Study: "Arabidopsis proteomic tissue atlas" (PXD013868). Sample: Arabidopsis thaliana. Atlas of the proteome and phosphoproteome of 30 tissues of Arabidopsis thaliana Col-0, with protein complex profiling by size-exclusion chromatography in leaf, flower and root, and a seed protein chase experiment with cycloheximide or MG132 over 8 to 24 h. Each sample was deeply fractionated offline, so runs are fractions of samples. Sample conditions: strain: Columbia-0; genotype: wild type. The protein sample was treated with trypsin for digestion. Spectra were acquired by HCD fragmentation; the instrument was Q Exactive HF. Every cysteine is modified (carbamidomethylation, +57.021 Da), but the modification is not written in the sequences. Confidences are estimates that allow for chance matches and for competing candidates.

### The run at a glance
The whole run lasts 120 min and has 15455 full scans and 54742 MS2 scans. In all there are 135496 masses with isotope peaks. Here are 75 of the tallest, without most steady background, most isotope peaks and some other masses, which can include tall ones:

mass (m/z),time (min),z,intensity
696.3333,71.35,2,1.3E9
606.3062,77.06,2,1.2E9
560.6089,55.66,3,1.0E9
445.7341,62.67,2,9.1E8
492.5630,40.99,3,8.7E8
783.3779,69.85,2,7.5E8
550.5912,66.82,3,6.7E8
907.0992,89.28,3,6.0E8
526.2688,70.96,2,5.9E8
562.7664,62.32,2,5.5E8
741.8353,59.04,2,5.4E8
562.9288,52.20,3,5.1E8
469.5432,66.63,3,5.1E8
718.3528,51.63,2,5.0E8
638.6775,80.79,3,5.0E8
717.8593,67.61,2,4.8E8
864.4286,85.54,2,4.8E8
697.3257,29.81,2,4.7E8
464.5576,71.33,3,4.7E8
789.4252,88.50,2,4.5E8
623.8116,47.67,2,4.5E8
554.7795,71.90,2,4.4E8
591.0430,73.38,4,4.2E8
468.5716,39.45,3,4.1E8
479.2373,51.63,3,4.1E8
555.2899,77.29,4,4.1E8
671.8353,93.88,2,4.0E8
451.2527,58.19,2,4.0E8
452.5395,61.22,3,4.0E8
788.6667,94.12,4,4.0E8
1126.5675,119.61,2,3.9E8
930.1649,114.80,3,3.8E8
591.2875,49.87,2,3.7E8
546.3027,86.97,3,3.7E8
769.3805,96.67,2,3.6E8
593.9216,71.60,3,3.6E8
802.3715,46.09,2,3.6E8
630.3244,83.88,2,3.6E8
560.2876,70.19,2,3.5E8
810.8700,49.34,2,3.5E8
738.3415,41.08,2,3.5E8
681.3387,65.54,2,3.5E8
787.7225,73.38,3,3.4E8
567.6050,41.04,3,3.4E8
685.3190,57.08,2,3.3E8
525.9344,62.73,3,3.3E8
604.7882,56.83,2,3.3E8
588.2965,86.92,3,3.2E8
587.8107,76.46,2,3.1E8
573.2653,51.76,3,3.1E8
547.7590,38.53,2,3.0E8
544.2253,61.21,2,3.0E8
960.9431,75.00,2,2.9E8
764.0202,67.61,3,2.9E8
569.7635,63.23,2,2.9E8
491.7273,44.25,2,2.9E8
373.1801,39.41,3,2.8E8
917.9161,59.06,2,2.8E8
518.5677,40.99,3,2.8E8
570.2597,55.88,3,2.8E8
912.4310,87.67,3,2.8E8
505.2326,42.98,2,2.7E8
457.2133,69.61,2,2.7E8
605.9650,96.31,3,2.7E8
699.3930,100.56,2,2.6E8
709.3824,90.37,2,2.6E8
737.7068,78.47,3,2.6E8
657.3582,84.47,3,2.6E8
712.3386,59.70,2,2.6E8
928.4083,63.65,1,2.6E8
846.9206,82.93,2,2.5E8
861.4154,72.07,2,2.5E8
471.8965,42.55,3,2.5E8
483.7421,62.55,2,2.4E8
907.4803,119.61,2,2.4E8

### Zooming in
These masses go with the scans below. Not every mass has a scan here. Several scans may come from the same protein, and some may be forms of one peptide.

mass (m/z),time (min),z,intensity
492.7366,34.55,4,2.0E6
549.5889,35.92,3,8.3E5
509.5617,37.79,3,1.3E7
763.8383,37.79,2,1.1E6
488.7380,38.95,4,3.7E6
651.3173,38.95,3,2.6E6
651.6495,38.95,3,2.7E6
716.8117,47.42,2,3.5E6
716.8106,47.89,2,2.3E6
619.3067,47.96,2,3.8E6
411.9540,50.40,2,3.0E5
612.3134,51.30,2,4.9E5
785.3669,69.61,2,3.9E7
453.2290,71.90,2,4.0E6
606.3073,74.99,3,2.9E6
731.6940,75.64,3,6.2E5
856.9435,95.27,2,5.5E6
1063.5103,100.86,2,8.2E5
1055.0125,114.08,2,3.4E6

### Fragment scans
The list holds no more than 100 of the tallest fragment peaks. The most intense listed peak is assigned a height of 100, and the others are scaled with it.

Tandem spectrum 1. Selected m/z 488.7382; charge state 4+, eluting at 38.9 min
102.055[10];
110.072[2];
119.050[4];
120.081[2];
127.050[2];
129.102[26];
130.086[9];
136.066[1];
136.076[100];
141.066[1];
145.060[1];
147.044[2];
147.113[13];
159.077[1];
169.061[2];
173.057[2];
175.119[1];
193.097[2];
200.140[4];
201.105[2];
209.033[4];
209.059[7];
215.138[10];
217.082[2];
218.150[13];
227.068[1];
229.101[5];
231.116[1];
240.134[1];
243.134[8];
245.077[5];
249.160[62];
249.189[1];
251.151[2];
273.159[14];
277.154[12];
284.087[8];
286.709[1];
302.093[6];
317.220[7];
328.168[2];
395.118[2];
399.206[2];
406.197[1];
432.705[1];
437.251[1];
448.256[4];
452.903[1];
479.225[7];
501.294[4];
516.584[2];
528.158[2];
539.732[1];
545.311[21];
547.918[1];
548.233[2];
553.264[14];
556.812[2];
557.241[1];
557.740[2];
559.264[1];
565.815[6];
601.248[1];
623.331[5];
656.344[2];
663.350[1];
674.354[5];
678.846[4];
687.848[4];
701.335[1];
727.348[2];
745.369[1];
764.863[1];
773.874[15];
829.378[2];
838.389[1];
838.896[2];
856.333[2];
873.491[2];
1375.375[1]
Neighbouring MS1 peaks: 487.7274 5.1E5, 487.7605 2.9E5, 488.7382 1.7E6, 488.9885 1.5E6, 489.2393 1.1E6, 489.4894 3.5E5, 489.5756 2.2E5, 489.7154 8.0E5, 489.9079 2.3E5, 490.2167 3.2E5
Peptide: YLEGDEDEKAKEPMVAK
How sure: very strong, 99%
From: hypothetical protein (At1g04290, A0A178W7W7)
Fragment matches: [(102.055, "imm E"), (129.102, "y1-H2O"), (130.086, "y1-NH3"), (136.076, "imm Y"), (145.060, "int GD-CO"), (147.113, "y1"), (173.057, "int GD"), (200.140, "y2-H2O"), (201.105, "int PM-CO"), (215.138, "int LE-CO"), (217.082, "int DE-CO"), (218.150, "y2"), (227.068, "int DE-H2O"), (229.101, "int PM"), (231.116, "int MV"), (243.134, "int LE"), (245.077, "int DE"), (249.160, "a2"), (273.159, "y5++"), (277.154, "b2"), (317.220, "y3"), (328.168, "int PMV"), (399.206, "int PMVA"), (406.197, "b3"), (437.251, "y8++"), (448.256, "y4"), (501.294, "y9++"), (545.311, "y5"), (556.812, "y10-H2O++"), (559.264, "y15+++"), (565.815, "y10++"), (623.331, "y11++"), (656.344, "y6-H2O"), (674.354, "y6"), (678.846, "y12-H2O++"), (687.848, "y12++"), (745.369, "y13++"), (764.863, "y14-H2O++"), (773.874, "y14++"), (829.378, "y15-H2O++"), (838.389, "y15++"), (838.896, "y15++ 13C"), (873.491, "y8")]

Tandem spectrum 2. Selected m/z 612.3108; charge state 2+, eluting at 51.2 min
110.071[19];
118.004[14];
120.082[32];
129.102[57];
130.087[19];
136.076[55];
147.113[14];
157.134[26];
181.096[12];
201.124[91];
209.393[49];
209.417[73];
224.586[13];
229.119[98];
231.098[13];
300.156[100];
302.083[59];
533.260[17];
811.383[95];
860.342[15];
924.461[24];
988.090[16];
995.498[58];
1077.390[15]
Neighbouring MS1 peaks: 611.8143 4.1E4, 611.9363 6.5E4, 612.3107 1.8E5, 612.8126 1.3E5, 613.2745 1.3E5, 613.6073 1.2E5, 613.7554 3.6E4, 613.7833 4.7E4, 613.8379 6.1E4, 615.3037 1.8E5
Peptide: VEAIGETDVYK
How sure: strong, 90%
From: NAC domain-containing protein 13 (NAC013, F4IED2)
Fragment matches: [(129.102, "y1-H2O"), (130.087, "y1-NH3"), (136.076, "imm Y"), (147.113, "y1"), (201.124, "a2"), (229.119, "b2"), (231.098, "int ET"), (300.156, "b3"), (811.383, "y7"), (924.461, "y8"), (995.498, "y9")]

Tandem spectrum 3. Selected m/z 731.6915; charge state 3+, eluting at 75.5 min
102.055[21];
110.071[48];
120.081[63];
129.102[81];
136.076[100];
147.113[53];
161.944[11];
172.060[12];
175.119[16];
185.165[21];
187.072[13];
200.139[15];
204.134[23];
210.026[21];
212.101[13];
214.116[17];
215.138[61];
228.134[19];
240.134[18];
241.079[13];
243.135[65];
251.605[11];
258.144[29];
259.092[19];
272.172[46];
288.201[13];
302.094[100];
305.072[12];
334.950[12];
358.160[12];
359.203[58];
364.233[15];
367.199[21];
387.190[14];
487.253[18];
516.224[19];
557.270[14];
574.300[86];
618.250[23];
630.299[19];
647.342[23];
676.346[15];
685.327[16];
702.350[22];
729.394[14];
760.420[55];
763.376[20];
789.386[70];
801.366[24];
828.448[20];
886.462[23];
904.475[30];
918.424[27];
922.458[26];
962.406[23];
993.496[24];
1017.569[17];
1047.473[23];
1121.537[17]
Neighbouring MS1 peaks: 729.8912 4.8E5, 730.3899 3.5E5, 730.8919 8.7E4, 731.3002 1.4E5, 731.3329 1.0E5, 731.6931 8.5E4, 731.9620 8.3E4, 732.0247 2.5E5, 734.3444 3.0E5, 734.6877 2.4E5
Peptide: KEEFLIGSIEEESQSQSPR
How sure: very strong, 99%
From: C2 domain-containing protein At1g53590 (NTMC2T6.1, Q93XX4)
Fragment matches: [(102.055, "imm E"), (120.081, "imm F"), (175.119, "y1"), (240.134, "b2-H2O"), (258.144, "b2"), (272.172, "y2"), (359.203, "y3"), (387.190, "b3"), (487.253, "y4"), (557.270, "y5-NH3"), (574.300, "y5"), (647.342, "b5"), (685.327, "y6-NH3"), (702.350, "y6"), (760.420, "b6"), (789.386, "y7"), (886.462, "b8-H2O"), (904.475, "b8"), (918.424, "y8"), (1017.569, "b9"), (1047.473, "y9")]

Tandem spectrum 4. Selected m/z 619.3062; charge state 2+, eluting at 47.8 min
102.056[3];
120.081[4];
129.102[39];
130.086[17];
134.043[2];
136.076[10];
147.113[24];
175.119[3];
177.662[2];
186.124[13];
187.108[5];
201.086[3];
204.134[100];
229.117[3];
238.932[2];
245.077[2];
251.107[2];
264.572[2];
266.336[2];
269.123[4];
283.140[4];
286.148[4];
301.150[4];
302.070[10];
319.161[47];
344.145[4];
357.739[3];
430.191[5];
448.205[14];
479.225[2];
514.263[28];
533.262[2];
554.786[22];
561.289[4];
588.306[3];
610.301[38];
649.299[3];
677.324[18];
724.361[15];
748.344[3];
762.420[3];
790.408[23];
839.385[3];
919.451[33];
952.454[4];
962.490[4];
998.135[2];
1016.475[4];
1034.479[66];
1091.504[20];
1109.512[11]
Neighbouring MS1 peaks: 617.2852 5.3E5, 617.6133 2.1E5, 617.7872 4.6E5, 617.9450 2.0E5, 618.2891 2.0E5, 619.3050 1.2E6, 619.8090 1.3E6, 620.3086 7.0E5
Peptide: ERLDYLEDGK
How sure: very strong, 99%
From: Guanine nucleotide exchange factor SPIKE 1 (SPK1, Q8SAB7)
Fragment matches: [(102.056, "a1"), (129.102, "y1-H2O"), (130.086, "y1-NH3"), (136.076, "imm Y"), (147.113, "y1"), (186.124, "y2-H2O"), (187.108, "y2-NH3"), (204.134, "y2"), (229.117, "int LD"), (245.077, "int ED"), (269.123, "b2-NH3"), (286.148, "b2"), (301.150, "y3-H2O"), (319.161, "y3"), (430.191, "y4-H2O"), (448.205, "y4"), (514.263, "b4"), (554.786, "y9++"), (561.289, "y5"), (610.301, "parent-H2O++"), (677.324, "b5"), (762.420, "a6"), (790.408, "b6"), (839.385, "y7"), (919.451, "b7"), (952.454, "y8"), (1016.475, "b8-H2O"), (1034.479, "b8"), (1091.504, "b9")]

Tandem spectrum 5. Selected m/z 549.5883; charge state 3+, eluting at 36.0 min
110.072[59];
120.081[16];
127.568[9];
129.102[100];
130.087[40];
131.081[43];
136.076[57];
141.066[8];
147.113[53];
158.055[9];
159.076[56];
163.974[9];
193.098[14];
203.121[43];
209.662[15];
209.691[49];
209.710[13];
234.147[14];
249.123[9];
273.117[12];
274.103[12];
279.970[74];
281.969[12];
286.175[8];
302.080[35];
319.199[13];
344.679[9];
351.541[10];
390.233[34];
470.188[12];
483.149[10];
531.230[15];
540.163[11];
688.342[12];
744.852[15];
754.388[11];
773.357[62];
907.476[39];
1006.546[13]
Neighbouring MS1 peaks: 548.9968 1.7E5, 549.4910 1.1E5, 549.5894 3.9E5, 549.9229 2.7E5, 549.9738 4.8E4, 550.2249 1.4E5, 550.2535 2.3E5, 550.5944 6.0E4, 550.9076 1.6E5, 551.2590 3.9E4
Peptide: TGDDDHVDSTTLATAK
How sure: very strong, 99%
From: C2 domain-containing protein At1g53590 (NTMC2T6.1, Q93XX4)
Fragment matches: [(110.072, "imm H"), (129.102, "y1-H2O"), (130.087, "y1-NH3"), (131.081, "a2"), (141.066, "b2-H2O"), (147.113, "y1"), (159.076, "b2"), (274.103, "b3"), (286.175, "int TLA"), (319.199, "y3"), (390.233, "y4"), (483.149, "int DDDH"), (744.852, "y14++"), (773.357, "y15++"), (907.476, "y9"), (1006.546, "y10")]

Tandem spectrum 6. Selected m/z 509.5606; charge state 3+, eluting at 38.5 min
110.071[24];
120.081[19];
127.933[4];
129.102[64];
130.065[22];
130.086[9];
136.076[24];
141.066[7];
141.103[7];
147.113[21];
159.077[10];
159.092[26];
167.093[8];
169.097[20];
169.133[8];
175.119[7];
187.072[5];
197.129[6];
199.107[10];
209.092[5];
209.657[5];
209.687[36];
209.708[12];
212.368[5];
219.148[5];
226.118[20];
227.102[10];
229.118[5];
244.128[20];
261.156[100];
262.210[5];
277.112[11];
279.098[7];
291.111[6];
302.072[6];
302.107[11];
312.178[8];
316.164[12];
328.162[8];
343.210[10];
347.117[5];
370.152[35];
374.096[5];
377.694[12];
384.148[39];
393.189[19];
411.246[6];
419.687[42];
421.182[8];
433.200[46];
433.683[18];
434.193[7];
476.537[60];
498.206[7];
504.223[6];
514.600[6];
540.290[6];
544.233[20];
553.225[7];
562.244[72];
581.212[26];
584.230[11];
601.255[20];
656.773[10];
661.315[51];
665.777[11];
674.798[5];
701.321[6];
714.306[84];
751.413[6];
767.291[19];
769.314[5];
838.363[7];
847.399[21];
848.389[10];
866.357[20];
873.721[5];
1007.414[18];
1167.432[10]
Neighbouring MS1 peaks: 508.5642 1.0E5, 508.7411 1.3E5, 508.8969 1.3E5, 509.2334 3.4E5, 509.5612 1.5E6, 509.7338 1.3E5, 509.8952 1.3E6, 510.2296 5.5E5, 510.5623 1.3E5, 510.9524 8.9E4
Peptide: VPEGHCWVEGDNK
How sure: very strong, 99%
From: Mitochondrial inner membrane protease subunit 2 (AT9943_LOCUS10481, A0A7G2EGM3)
Fragment matches: [(110.071, "imm H"), (129.102, "y1-H2O"), (130.086, "y1-NH3"), (147.113, "y1"), (159.077, "int EG-CO"), (159.092, "imm W"), (169.133, "a2"), (187.072, "int EG"), (197.129, "b2"), (199.107, "int PE-CO"), (209.092, "int PE-H2O"), (227.102, "int PE"), (229.118, "int VE"), (244.128, "y2-NH3"), (261.156, "y2"), (347.117, "int CW"), (421.182, "int PEGH"), (433.200, "y4"), (433.683, "b7++"), (476.537, "y12+++"), (504.223, "y8++"), (544.233, "y5-H2O"), (562.244, "y5"), (581.212, "int PEGHC"), (601.255, "y10++"), (656.773, "y11-H2O++"), (661.315, "y6"), (665.777, "y11++"), (714.306, "y12++"), (767.291, "int PEGHCW"), (838.363, "a7"), (847.399, "y7"), (866.357, "b7"), (1007.414, "y8")]

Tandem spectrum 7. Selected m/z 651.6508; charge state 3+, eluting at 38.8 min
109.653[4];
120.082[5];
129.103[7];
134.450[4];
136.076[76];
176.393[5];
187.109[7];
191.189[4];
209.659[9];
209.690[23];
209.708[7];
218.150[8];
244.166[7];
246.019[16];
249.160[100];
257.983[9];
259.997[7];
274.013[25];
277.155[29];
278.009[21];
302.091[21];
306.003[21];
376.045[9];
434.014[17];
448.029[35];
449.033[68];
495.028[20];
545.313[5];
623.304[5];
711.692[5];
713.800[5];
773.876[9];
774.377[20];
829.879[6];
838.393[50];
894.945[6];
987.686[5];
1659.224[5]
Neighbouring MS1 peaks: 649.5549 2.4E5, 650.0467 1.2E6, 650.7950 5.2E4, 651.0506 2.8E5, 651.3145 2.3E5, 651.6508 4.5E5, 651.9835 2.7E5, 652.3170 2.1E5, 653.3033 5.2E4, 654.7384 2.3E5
Peptide: YLEGDEDEKAKEPMVAK selected as M+1
How sure: strong, 90%
From: hypothetical protein (At1g04290, A0A178W7W7)
Fragment matches: [(129.103, "y1-H2O"), (136.076, "imm Y"), (218.150, "y2"), (249.160, "a2"), (277.155, "b2"), (545.313, "y5"), (773.876, "y14++"), (774.377, "y14++ 13C"), (829.879, "y15-NH3++"), (838.393, "y15++"), (894.945, "y16++")]

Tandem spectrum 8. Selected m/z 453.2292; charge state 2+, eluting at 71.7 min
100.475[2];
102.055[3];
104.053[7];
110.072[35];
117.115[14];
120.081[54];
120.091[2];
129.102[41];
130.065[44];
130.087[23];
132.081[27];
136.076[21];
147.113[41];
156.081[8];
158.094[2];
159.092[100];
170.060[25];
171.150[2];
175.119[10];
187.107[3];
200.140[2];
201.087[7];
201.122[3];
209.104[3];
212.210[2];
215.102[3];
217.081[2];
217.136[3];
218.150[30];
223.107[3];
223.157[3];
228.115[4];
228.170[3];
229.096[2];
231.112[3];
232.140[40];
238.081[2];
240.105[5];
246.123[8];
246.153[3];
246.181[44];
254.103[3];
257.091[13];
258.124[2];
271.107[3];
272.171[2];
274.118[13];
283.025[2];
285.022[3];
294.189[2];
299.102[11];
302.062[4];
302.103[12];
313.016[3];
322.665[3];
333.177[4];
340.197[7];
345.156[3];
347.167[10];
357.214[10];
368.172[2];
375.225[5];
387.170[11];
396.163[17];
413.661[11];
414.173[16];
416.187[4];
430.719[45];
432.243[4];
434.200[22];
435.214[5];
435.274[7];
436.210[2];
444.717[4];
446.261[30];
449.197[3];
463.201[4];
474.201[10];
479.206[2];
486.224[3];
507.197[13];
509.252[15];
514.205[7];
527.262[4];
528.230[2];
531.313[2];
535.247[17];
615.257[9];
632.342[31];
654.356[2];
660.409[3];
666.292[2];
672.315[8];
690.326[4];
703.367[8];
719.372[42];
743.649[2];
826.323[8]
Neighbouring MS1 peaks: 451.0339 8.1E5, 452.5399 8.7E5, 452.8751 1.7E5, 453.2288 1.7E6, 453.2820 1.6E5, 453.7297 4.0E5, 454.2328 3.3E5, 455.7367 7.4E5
Peptide: WSWAEVK
How sure: very strong, 99%
From: Guanine nucleotide exchange factor SPIKE 1 (SPK1, Q8SAB7)
Fragment matches: [(102.055, "imm E"), (129.102, "y1-H2O"), (130.087, "y1-NH3"), (147.113, "y1"), (159.092, "imm W"), (228.170, "y2-H2O"), (246.123, "a2"), (246.181, "y2"), (274.118, "b2"), (345.156, "int SWA"), (357.214, "y3-H2O"), (375.225, "y3"), (387.170, "int WAE"), (444.717, "parent-NH3++"), (446.261, "y4"), (474.201, "int SWAE"), (632.342, "y5"), (719.372, "y6")]
Probably co-isolated: EFHIYMTSDGR (3+), giving y1 175.119, y2 232.140, y3 347.167, y4 434.200, b4 527.262, y5 535.247, y6 666.292, b5 690.326

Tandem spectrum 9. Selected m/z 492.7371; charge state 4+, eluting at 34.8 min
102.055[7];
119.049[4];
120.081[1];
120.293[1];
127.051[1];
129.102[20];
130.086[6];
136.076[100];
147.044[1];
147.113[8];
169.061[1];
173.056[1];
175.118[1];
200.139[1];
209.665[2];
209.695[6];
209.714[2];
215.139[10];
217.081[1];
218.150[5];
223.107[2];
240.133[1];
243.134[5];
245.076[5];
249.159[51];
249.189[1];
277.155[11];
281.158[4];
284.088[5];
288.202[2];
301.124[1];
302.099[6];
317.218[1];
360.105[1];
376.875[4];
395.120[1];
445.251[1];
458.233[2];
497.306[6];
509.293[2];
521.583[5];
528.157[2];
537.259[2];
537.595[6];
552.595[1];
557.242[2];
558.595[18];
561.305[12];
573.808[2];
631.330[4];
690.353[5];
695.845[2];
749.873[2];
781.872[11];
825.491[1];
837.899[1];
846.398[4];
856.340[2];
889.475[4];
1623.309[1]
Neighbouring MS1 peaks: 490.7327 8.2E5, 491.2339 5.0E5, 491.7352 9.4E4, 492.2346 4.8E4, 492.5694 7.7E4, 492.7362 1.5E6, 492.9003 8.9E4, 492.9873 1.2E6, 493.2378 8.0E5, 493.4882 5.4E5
Relative to scan 1, the neutral mass is about 16.00 Da heavier. Shared peaks include that scan's b2, y1, y2 and y3. Shifted by that mass, divided by the ion's charge: that scan's y5 to 561.305, y5++ to 281.158, y6 to 690.353, y8 to 889.475, y8++ to 445.251.
Peptide: YLEGDEDEKAKEPM(ox)VAK
How sure: very strong, 99%
From: hypothetical protein (At1g04290, A0A178W7W7)
Fragment matches: [(102.055, "imm E"), (129.102, "y1-H2O"), (130.086, "y1-NH3"), (136.076, "imm Y"), (147.113, "y1"), (173.056, "int GD"), (200.139, "y2-H2O"), (215.139, "int LE-CO"), (217.081, "int DE-CO"), (218.150, "y2"), (243.134, "int LE"), (245.076, "int DE"), (249.159, "a2"), (277.155, "b2"), (281.158, "y5++"), (284.088, "int EGD-H2O"), (302.099, "int EGD"), (317.218, "y3"), (360.105, "int DED"), (445.251, "y8++"), (497.306, "y5-CH4SO"), (509.293, "y9++"), (521.583, "y14+++"), (561.305, "y5"), (573.808, "y10++"), (631.330, "y11++"), (690.353, "y6"), (695.845, "y12++"), (749.873, "y14-CH4SO++"), (781.872, "y14++"), (846.398, "y15++"), (889.475, "y8")]

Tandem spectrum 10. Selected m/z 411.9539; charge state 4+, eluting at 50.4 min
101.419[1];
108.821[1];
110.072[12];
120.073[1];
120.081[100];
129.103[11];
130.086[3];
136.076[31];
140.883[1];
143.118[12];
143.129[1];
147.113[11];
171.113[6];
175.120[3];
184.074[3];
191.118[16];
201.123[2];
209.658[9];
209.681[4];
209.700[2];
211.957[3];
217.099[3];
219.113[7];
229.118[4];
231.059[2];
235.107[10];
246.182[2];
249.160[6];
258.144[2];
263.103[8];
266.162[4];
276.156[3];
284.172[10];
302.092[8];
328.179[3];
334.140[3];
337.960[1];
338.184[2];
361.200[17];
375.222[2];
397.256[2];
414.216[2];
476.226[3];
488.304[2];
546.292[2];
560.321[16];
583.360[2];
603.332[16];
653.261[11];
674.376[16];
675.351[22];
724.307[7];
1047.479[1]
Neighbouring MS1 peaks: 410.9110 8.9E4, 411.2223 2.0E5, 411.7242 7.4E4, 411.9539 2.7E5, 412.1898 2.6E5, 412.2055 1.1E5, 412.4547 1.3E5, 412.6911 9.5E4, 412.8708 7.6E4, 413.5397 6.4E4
Peptide: no reliable match
Part of the spectrum fits: FADLVEK (2+), giving y1 147.113, b2 219.113, y2 276.156, b3 334.140, y3 375.222, y4 488.304, b5 546.292, y5 603.332, y6 674.376

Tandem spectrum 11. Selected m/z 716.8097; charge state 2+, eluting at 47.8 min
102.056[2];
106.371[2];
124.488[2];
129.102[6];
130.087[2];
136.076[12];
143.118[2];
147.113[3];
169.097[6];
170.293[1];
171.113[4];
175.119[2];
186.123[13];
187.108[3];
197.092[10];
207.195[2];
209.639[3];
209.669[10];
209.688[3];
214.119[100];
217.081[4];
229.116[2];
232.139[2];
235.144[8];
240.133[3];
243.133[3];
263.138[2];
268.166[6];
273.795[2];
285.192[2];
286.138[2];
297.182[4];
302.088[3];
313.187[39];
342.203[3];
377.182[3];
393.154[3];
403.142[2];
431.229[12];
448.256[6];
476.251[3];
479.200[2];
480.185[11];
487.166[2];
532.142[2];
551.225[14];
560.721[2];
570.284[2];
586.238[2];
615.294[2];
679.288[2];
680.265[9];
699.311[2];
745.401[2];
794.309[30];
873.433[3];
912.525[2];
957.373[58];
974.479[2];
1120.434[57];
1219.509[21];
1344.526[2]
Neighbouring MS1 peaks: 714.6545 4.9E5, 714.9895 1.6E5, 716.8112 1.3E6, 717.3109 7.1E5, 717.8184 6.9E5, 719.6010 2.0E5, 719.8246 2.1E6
Peptide: VNVYYN(deam)EASCGR
How sure: weak, 55%
From: Tubulin beta-8 chain (TUBB8, P29516) (or a close relative), if the peptide is right
Fragment matches: [(102.056, "imm E"), (136.076, "imm Y"), (175.119, "y1"), (186.123, "a2"), (197.092, "b2-NH3"), (214.119, "b2"), (232.139, "y2"), (235.144, "int VY-CO"), (263.138, "int VY"), (285.192, "a3"), (313.187, "b3"), (377.182, "int NVY"), (448.256, "a4"), (476.251, "b4"), (479.200, "y4"), (560.721, "y9++"), (679.288, "y6"), (794.309, "y7"), (957.373, "y8"), (1120.434, "y9"), (1219.509, "y10")]

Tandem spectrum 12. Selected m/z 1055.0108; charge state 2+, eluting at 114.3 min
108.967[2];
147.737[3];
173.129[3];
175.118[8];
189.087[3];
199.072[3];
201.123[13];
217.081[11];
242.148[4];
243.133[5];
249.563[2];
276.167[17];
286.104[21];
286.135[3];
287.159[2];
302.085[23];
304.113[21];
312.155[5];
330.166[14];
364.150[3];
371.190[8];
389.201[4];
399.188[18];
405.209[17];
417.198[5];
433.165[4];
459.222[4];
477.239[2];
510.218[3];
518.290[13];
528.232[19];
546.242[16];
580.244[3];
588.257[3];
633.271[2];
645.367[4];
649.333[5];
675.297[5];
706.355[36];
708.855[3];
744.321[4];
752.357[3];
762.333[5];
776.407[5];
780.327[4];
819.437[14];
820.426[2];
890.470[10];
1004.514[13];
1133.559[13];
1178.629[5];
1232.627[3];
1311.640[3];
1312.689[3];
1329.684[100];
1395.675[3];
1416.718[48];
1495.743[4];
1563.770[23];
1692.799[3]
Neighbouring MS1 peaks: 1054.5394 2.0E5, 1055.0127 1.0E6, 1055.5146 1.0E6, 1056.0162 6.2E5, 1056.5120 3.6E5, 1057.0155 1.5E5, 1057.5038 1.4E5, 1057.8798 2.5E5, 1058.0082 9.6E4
Peptide: SESLEFSPVENAIGMIETR
How sure: very strong, 99%
From: Guanine nucleotide exchange factor SPIKE 1 (SPK1, Q8SAB7)
Fragment matches: [(173.129, "int SL-CO"), (175.118, "y1"), (189.087, "a2"), (199.072, "b2-H2O"), (201.123, "int SL"), (217.081, "b2"), (242.148, "int AIG"), (243.133, "int LE"), (276.167, "y2"), (286.104, "b3-H2O"), (304.113, "b3"), (312.155, "int ESL-H2O"), (330.166, "int ESL"), (364.150, "int EFS"), (389.201, "a4"), (399.188, "b4-H2O"), (405.209, "y3"), (417.198, "b4"), (518.290, "y4"), (528.232, "b5-H2O"), (546.242, "b5"), (649.333, "y5"), (675.297, "b6-H2O"), (706.355, "y6"), (708.855, "y13++"), (762.333, "b7-H2O"), (780.327, "b7"), (819.437, "y7"), (890.470, "y8"), (1004.514, "y9"), (1133.559, "y10"), (1232.627, "y11"), (1329.684, "y12"), (1416.718, "y13"), (1563.770, "y14"), (1692.799, "y15")]

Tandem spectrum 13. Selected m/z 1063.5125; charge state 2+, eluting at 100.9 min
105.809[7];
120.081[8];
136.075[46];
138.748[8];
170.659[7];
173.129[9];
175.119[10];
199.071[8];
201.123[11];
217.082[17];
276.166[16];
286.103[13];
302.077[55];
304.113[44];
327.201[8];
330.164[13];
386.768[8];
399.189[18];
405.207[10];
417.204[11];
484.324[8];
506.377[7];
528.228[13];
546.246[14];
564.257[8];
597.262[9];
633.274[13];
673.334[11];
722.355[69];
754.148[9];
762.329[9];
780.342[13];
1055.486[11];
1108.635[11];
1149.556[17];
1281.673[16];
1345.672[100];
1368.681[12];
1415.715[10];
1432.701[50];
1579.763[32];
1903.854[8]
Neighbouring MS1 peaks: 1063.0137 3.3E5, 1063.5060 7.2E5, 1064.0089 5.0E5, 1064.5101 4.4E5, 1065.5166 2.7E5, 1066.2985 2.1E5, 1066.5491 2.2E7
Peptide: SESLEFSPVENAIGM(ox)IETR selected as M+1
How sure: very strong, 99%
From: Guanine nucleotide exchange factor SPIKE 1 (SPK1, Q8SAB7)
Fragment matches: [(120.081, "imm F"), (173.129, "int SL-CO"), (175.119, "y1"), (199.071, "b2-H2O"), (201.123, "int SL"), (217.082, "b2"), (276.166, "y2"), (286.103, "b3-H2O"), (304.113, "b3"), (330.164, "int ESL"), (399.189, "b4-H2O"), (405.207, "y3"), (417.204, "b4"), (528.228, "b5-H2O"), (546.246, "b5"), (673.334, "y12++"), (722.355, "y6"), (762.329, "b7-H2O"), (780.342, "b7"), (1149.556, "y10"), (1281.673, "y12-CH4SO"), (1345.672, "y12"), (1432.701, "y13"), (1579.763, "y14")]

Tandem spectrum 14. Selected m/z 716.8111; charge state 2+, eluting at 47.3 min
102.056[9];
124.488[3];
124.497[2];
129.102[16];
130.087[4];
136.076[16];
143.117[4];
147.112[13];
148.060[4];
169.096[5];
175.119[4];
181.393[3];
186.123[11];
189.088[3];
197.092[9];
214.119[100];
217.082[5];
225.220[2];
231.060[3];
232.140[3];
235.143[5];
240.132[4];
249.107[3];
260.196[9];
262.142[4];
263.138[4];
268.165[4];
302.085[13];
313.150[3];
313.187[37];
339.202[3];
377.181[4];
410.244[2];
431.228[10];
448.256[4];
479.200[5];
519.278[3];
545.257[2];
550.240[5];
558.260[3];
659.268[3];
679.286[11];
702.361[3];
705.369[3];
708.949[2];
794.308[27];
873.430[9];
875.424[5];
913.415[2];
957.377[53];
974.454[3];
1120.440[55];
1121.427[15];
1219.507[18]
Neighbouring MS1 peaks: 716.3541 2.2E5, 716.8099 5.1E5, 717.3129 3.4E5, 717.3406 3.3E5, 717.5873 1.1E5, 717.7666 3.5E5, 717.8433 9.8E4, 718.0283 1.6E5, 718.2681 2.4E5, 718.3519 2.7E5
Peptide: VNVYYN(deam)EASCGR
How sure: very strong, 99%
From: Tubulin beta-8 chain (TUBB8, P29516) (or a close relative)
Fragment matches: [(102.056, "imm E"), (136.076, "imm Y"), (175.119, "y1"), (186.123, "a2"), (197.092, "b2-NH3"), (214.119, "b2"), (232.140, "y2"), (235.143, "int VY-CO"), (263.138, "int VY"), (313.187, "b3"), (377.181, "int NVY"), (479.200, "y4"), (550.240, "y5"), (679.286, "y6"), (794.308, "y7"), (957.377, "y8"), (1120.440, "y9"), (1219.507, "y10")]

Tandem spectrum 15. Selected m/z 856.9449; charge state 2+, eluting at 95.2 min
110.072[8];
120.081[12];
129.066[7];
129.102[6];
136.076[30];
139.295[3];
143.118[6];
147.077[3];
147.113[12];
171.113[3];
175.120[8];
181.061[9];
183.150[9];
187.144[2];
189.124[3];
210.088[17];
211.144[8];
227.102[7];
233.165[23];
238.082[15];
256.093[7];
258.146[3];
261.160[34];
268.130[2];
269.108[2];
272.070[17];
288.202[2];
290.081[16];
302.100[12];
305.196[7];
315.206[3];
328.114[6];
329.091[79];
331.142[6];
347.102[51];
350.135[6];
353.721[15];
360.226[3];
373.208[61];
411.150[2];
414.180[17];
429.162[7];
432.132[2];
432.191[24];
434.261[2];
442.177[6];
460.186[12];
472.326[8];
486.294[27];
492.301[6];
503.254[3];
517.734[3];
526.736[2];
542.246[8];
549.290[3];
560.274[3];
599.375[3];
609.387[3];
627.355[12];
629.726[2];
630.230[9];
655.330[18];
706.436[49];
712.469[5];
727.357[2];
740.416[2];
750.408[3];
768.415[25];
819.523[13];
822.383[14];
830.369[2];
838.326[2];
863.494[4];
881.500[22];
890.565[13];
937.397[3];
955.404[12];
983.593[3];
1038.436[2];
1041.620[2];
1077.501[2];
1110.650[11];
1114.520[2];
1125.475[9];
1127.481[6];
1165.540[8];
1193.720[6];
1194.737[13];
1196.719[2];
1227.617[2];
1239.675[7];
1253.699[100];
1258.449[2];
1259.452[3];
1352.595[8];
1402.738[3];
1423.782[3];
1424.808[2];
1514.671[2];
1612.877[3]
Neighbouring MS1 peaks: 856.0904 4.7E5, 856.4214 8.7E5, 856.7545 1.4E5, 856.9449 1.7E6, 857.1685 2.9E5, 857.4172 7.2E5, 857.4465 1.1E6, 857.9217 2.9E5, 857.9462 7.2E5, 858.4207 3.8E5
Peptide: ECGLPDDTLLIIPEK
How sure: very strong, 99%
From: Guanine nucleotide exchange factor SPIKE 1 (SPK1, Q8SAB7)
Fragment matches: [(129.102, "y1-H2O"), (147.113, "y1"), (258.146, "y2-H2O"), (272.070, "b2-H2O"), (290.081, "b2"), (328.114, "int PDD"), (329.091, "b3-H2O"), (331.142, "int CGL"), (347.102, "b3"), (373.208, "y3"), (429.162, "int PDDT"), (432.191, "a4"), (442.177, "b4-H2O"), (460.186, "b4"), (486.294, "y4"), (542.246, "int PDDTL"), (599.375, "y5"), (627.355, "y11++"), (655.330, "int PDDTLL"), (712.469, "y6"), (1041.620, "y9"), (1114.520, "b10"), (1253.699, "y11")]

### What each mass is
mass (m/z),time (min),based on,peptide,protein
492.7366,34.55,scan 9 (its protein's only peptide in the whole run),YLEGDEDEKAKEPM(ox)VAK,hypothetical protein (A0A178W7W7) (rests on one peptide)
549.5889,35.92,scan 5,TGDDDHVDSTTLATAK,NTMC2T6.1
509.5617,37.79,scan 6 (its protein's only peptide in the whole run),VPEGHCWVEGDNK,Mitochondrial inner membrane protease subunit 2 (A0A7G2EGM3) (rests on one peptide)
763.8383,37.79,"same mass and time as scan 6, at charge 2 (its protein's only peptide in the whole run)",VPEGHCWVEGDNK,Mitochondrial inner membrane protease subunit 2 (A0A7G2EGM3) (rests on one peptide)
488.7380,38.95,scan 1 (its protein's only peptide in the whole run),YLEGDEDEKAKEPMVAK,hypothetical protein (A0A178W7W7) (rests on one peptide)
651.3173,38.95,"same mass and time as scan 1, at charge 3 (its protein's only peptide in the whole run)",YLEGDEDEKAKEPMVAK,hypothetical protein (A0A178W7W7) (rests on one peptide)
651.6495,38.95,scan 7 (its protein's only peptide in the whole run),YLEGDEDEKAKEPMVAK selected as M+1,hypothetical protein (A0A178W7W7) (rests on one peptide)
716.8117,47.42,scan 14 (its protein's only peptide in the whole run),VNVYYN(deam)EASCGR,TUBB8 (or a close relative) (rests on one peptide)
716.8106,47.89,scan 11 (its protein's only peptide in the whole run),VNVYYN(deam)EASCGR (uncertain),"TUBB8 (or a close relative), if the peptide is right (rests on one peptide)"
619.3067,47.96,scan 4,ERLDYLEDGK,SPK1
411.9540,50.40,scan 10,unknown,-
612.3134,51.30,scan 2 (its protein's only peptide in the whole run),VEAIGETDVYK,NAC013 (rests on one peptide)
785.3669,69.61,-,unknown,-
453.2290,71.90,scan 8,WSWAEVK,SPK1
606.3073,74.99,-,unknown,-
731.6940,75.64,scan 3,KEEFLIGSIEEESQSQSPR,NTMC2T6.1
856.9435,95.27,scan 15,ECGLPDDTLLIIPEK,SPK1
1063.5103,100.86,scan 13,SESLEFSPVENAIGM(ox)IETR selected as M+1,SPK1
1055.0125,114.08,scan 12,SESLEFSPVENAIGMIETR,SPK1

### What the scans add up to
- Scans 3 and 5: 2 peptides of C2 domain-containing protein At1g53590 (NTMC2T6.1, Q93XX4). These scans cover residues 532-550 and 674-689 of its 751 residues.
- Scans 4, 8, 12, 13 and 15: 4 peptides of Guanine nucleotide exchange factor SPIKE 1 (SPK1, Q8SAB7). These scans cover residues 603-612, 1314-1328, 1334-1340 and 1692-1710 of its 1830 residues.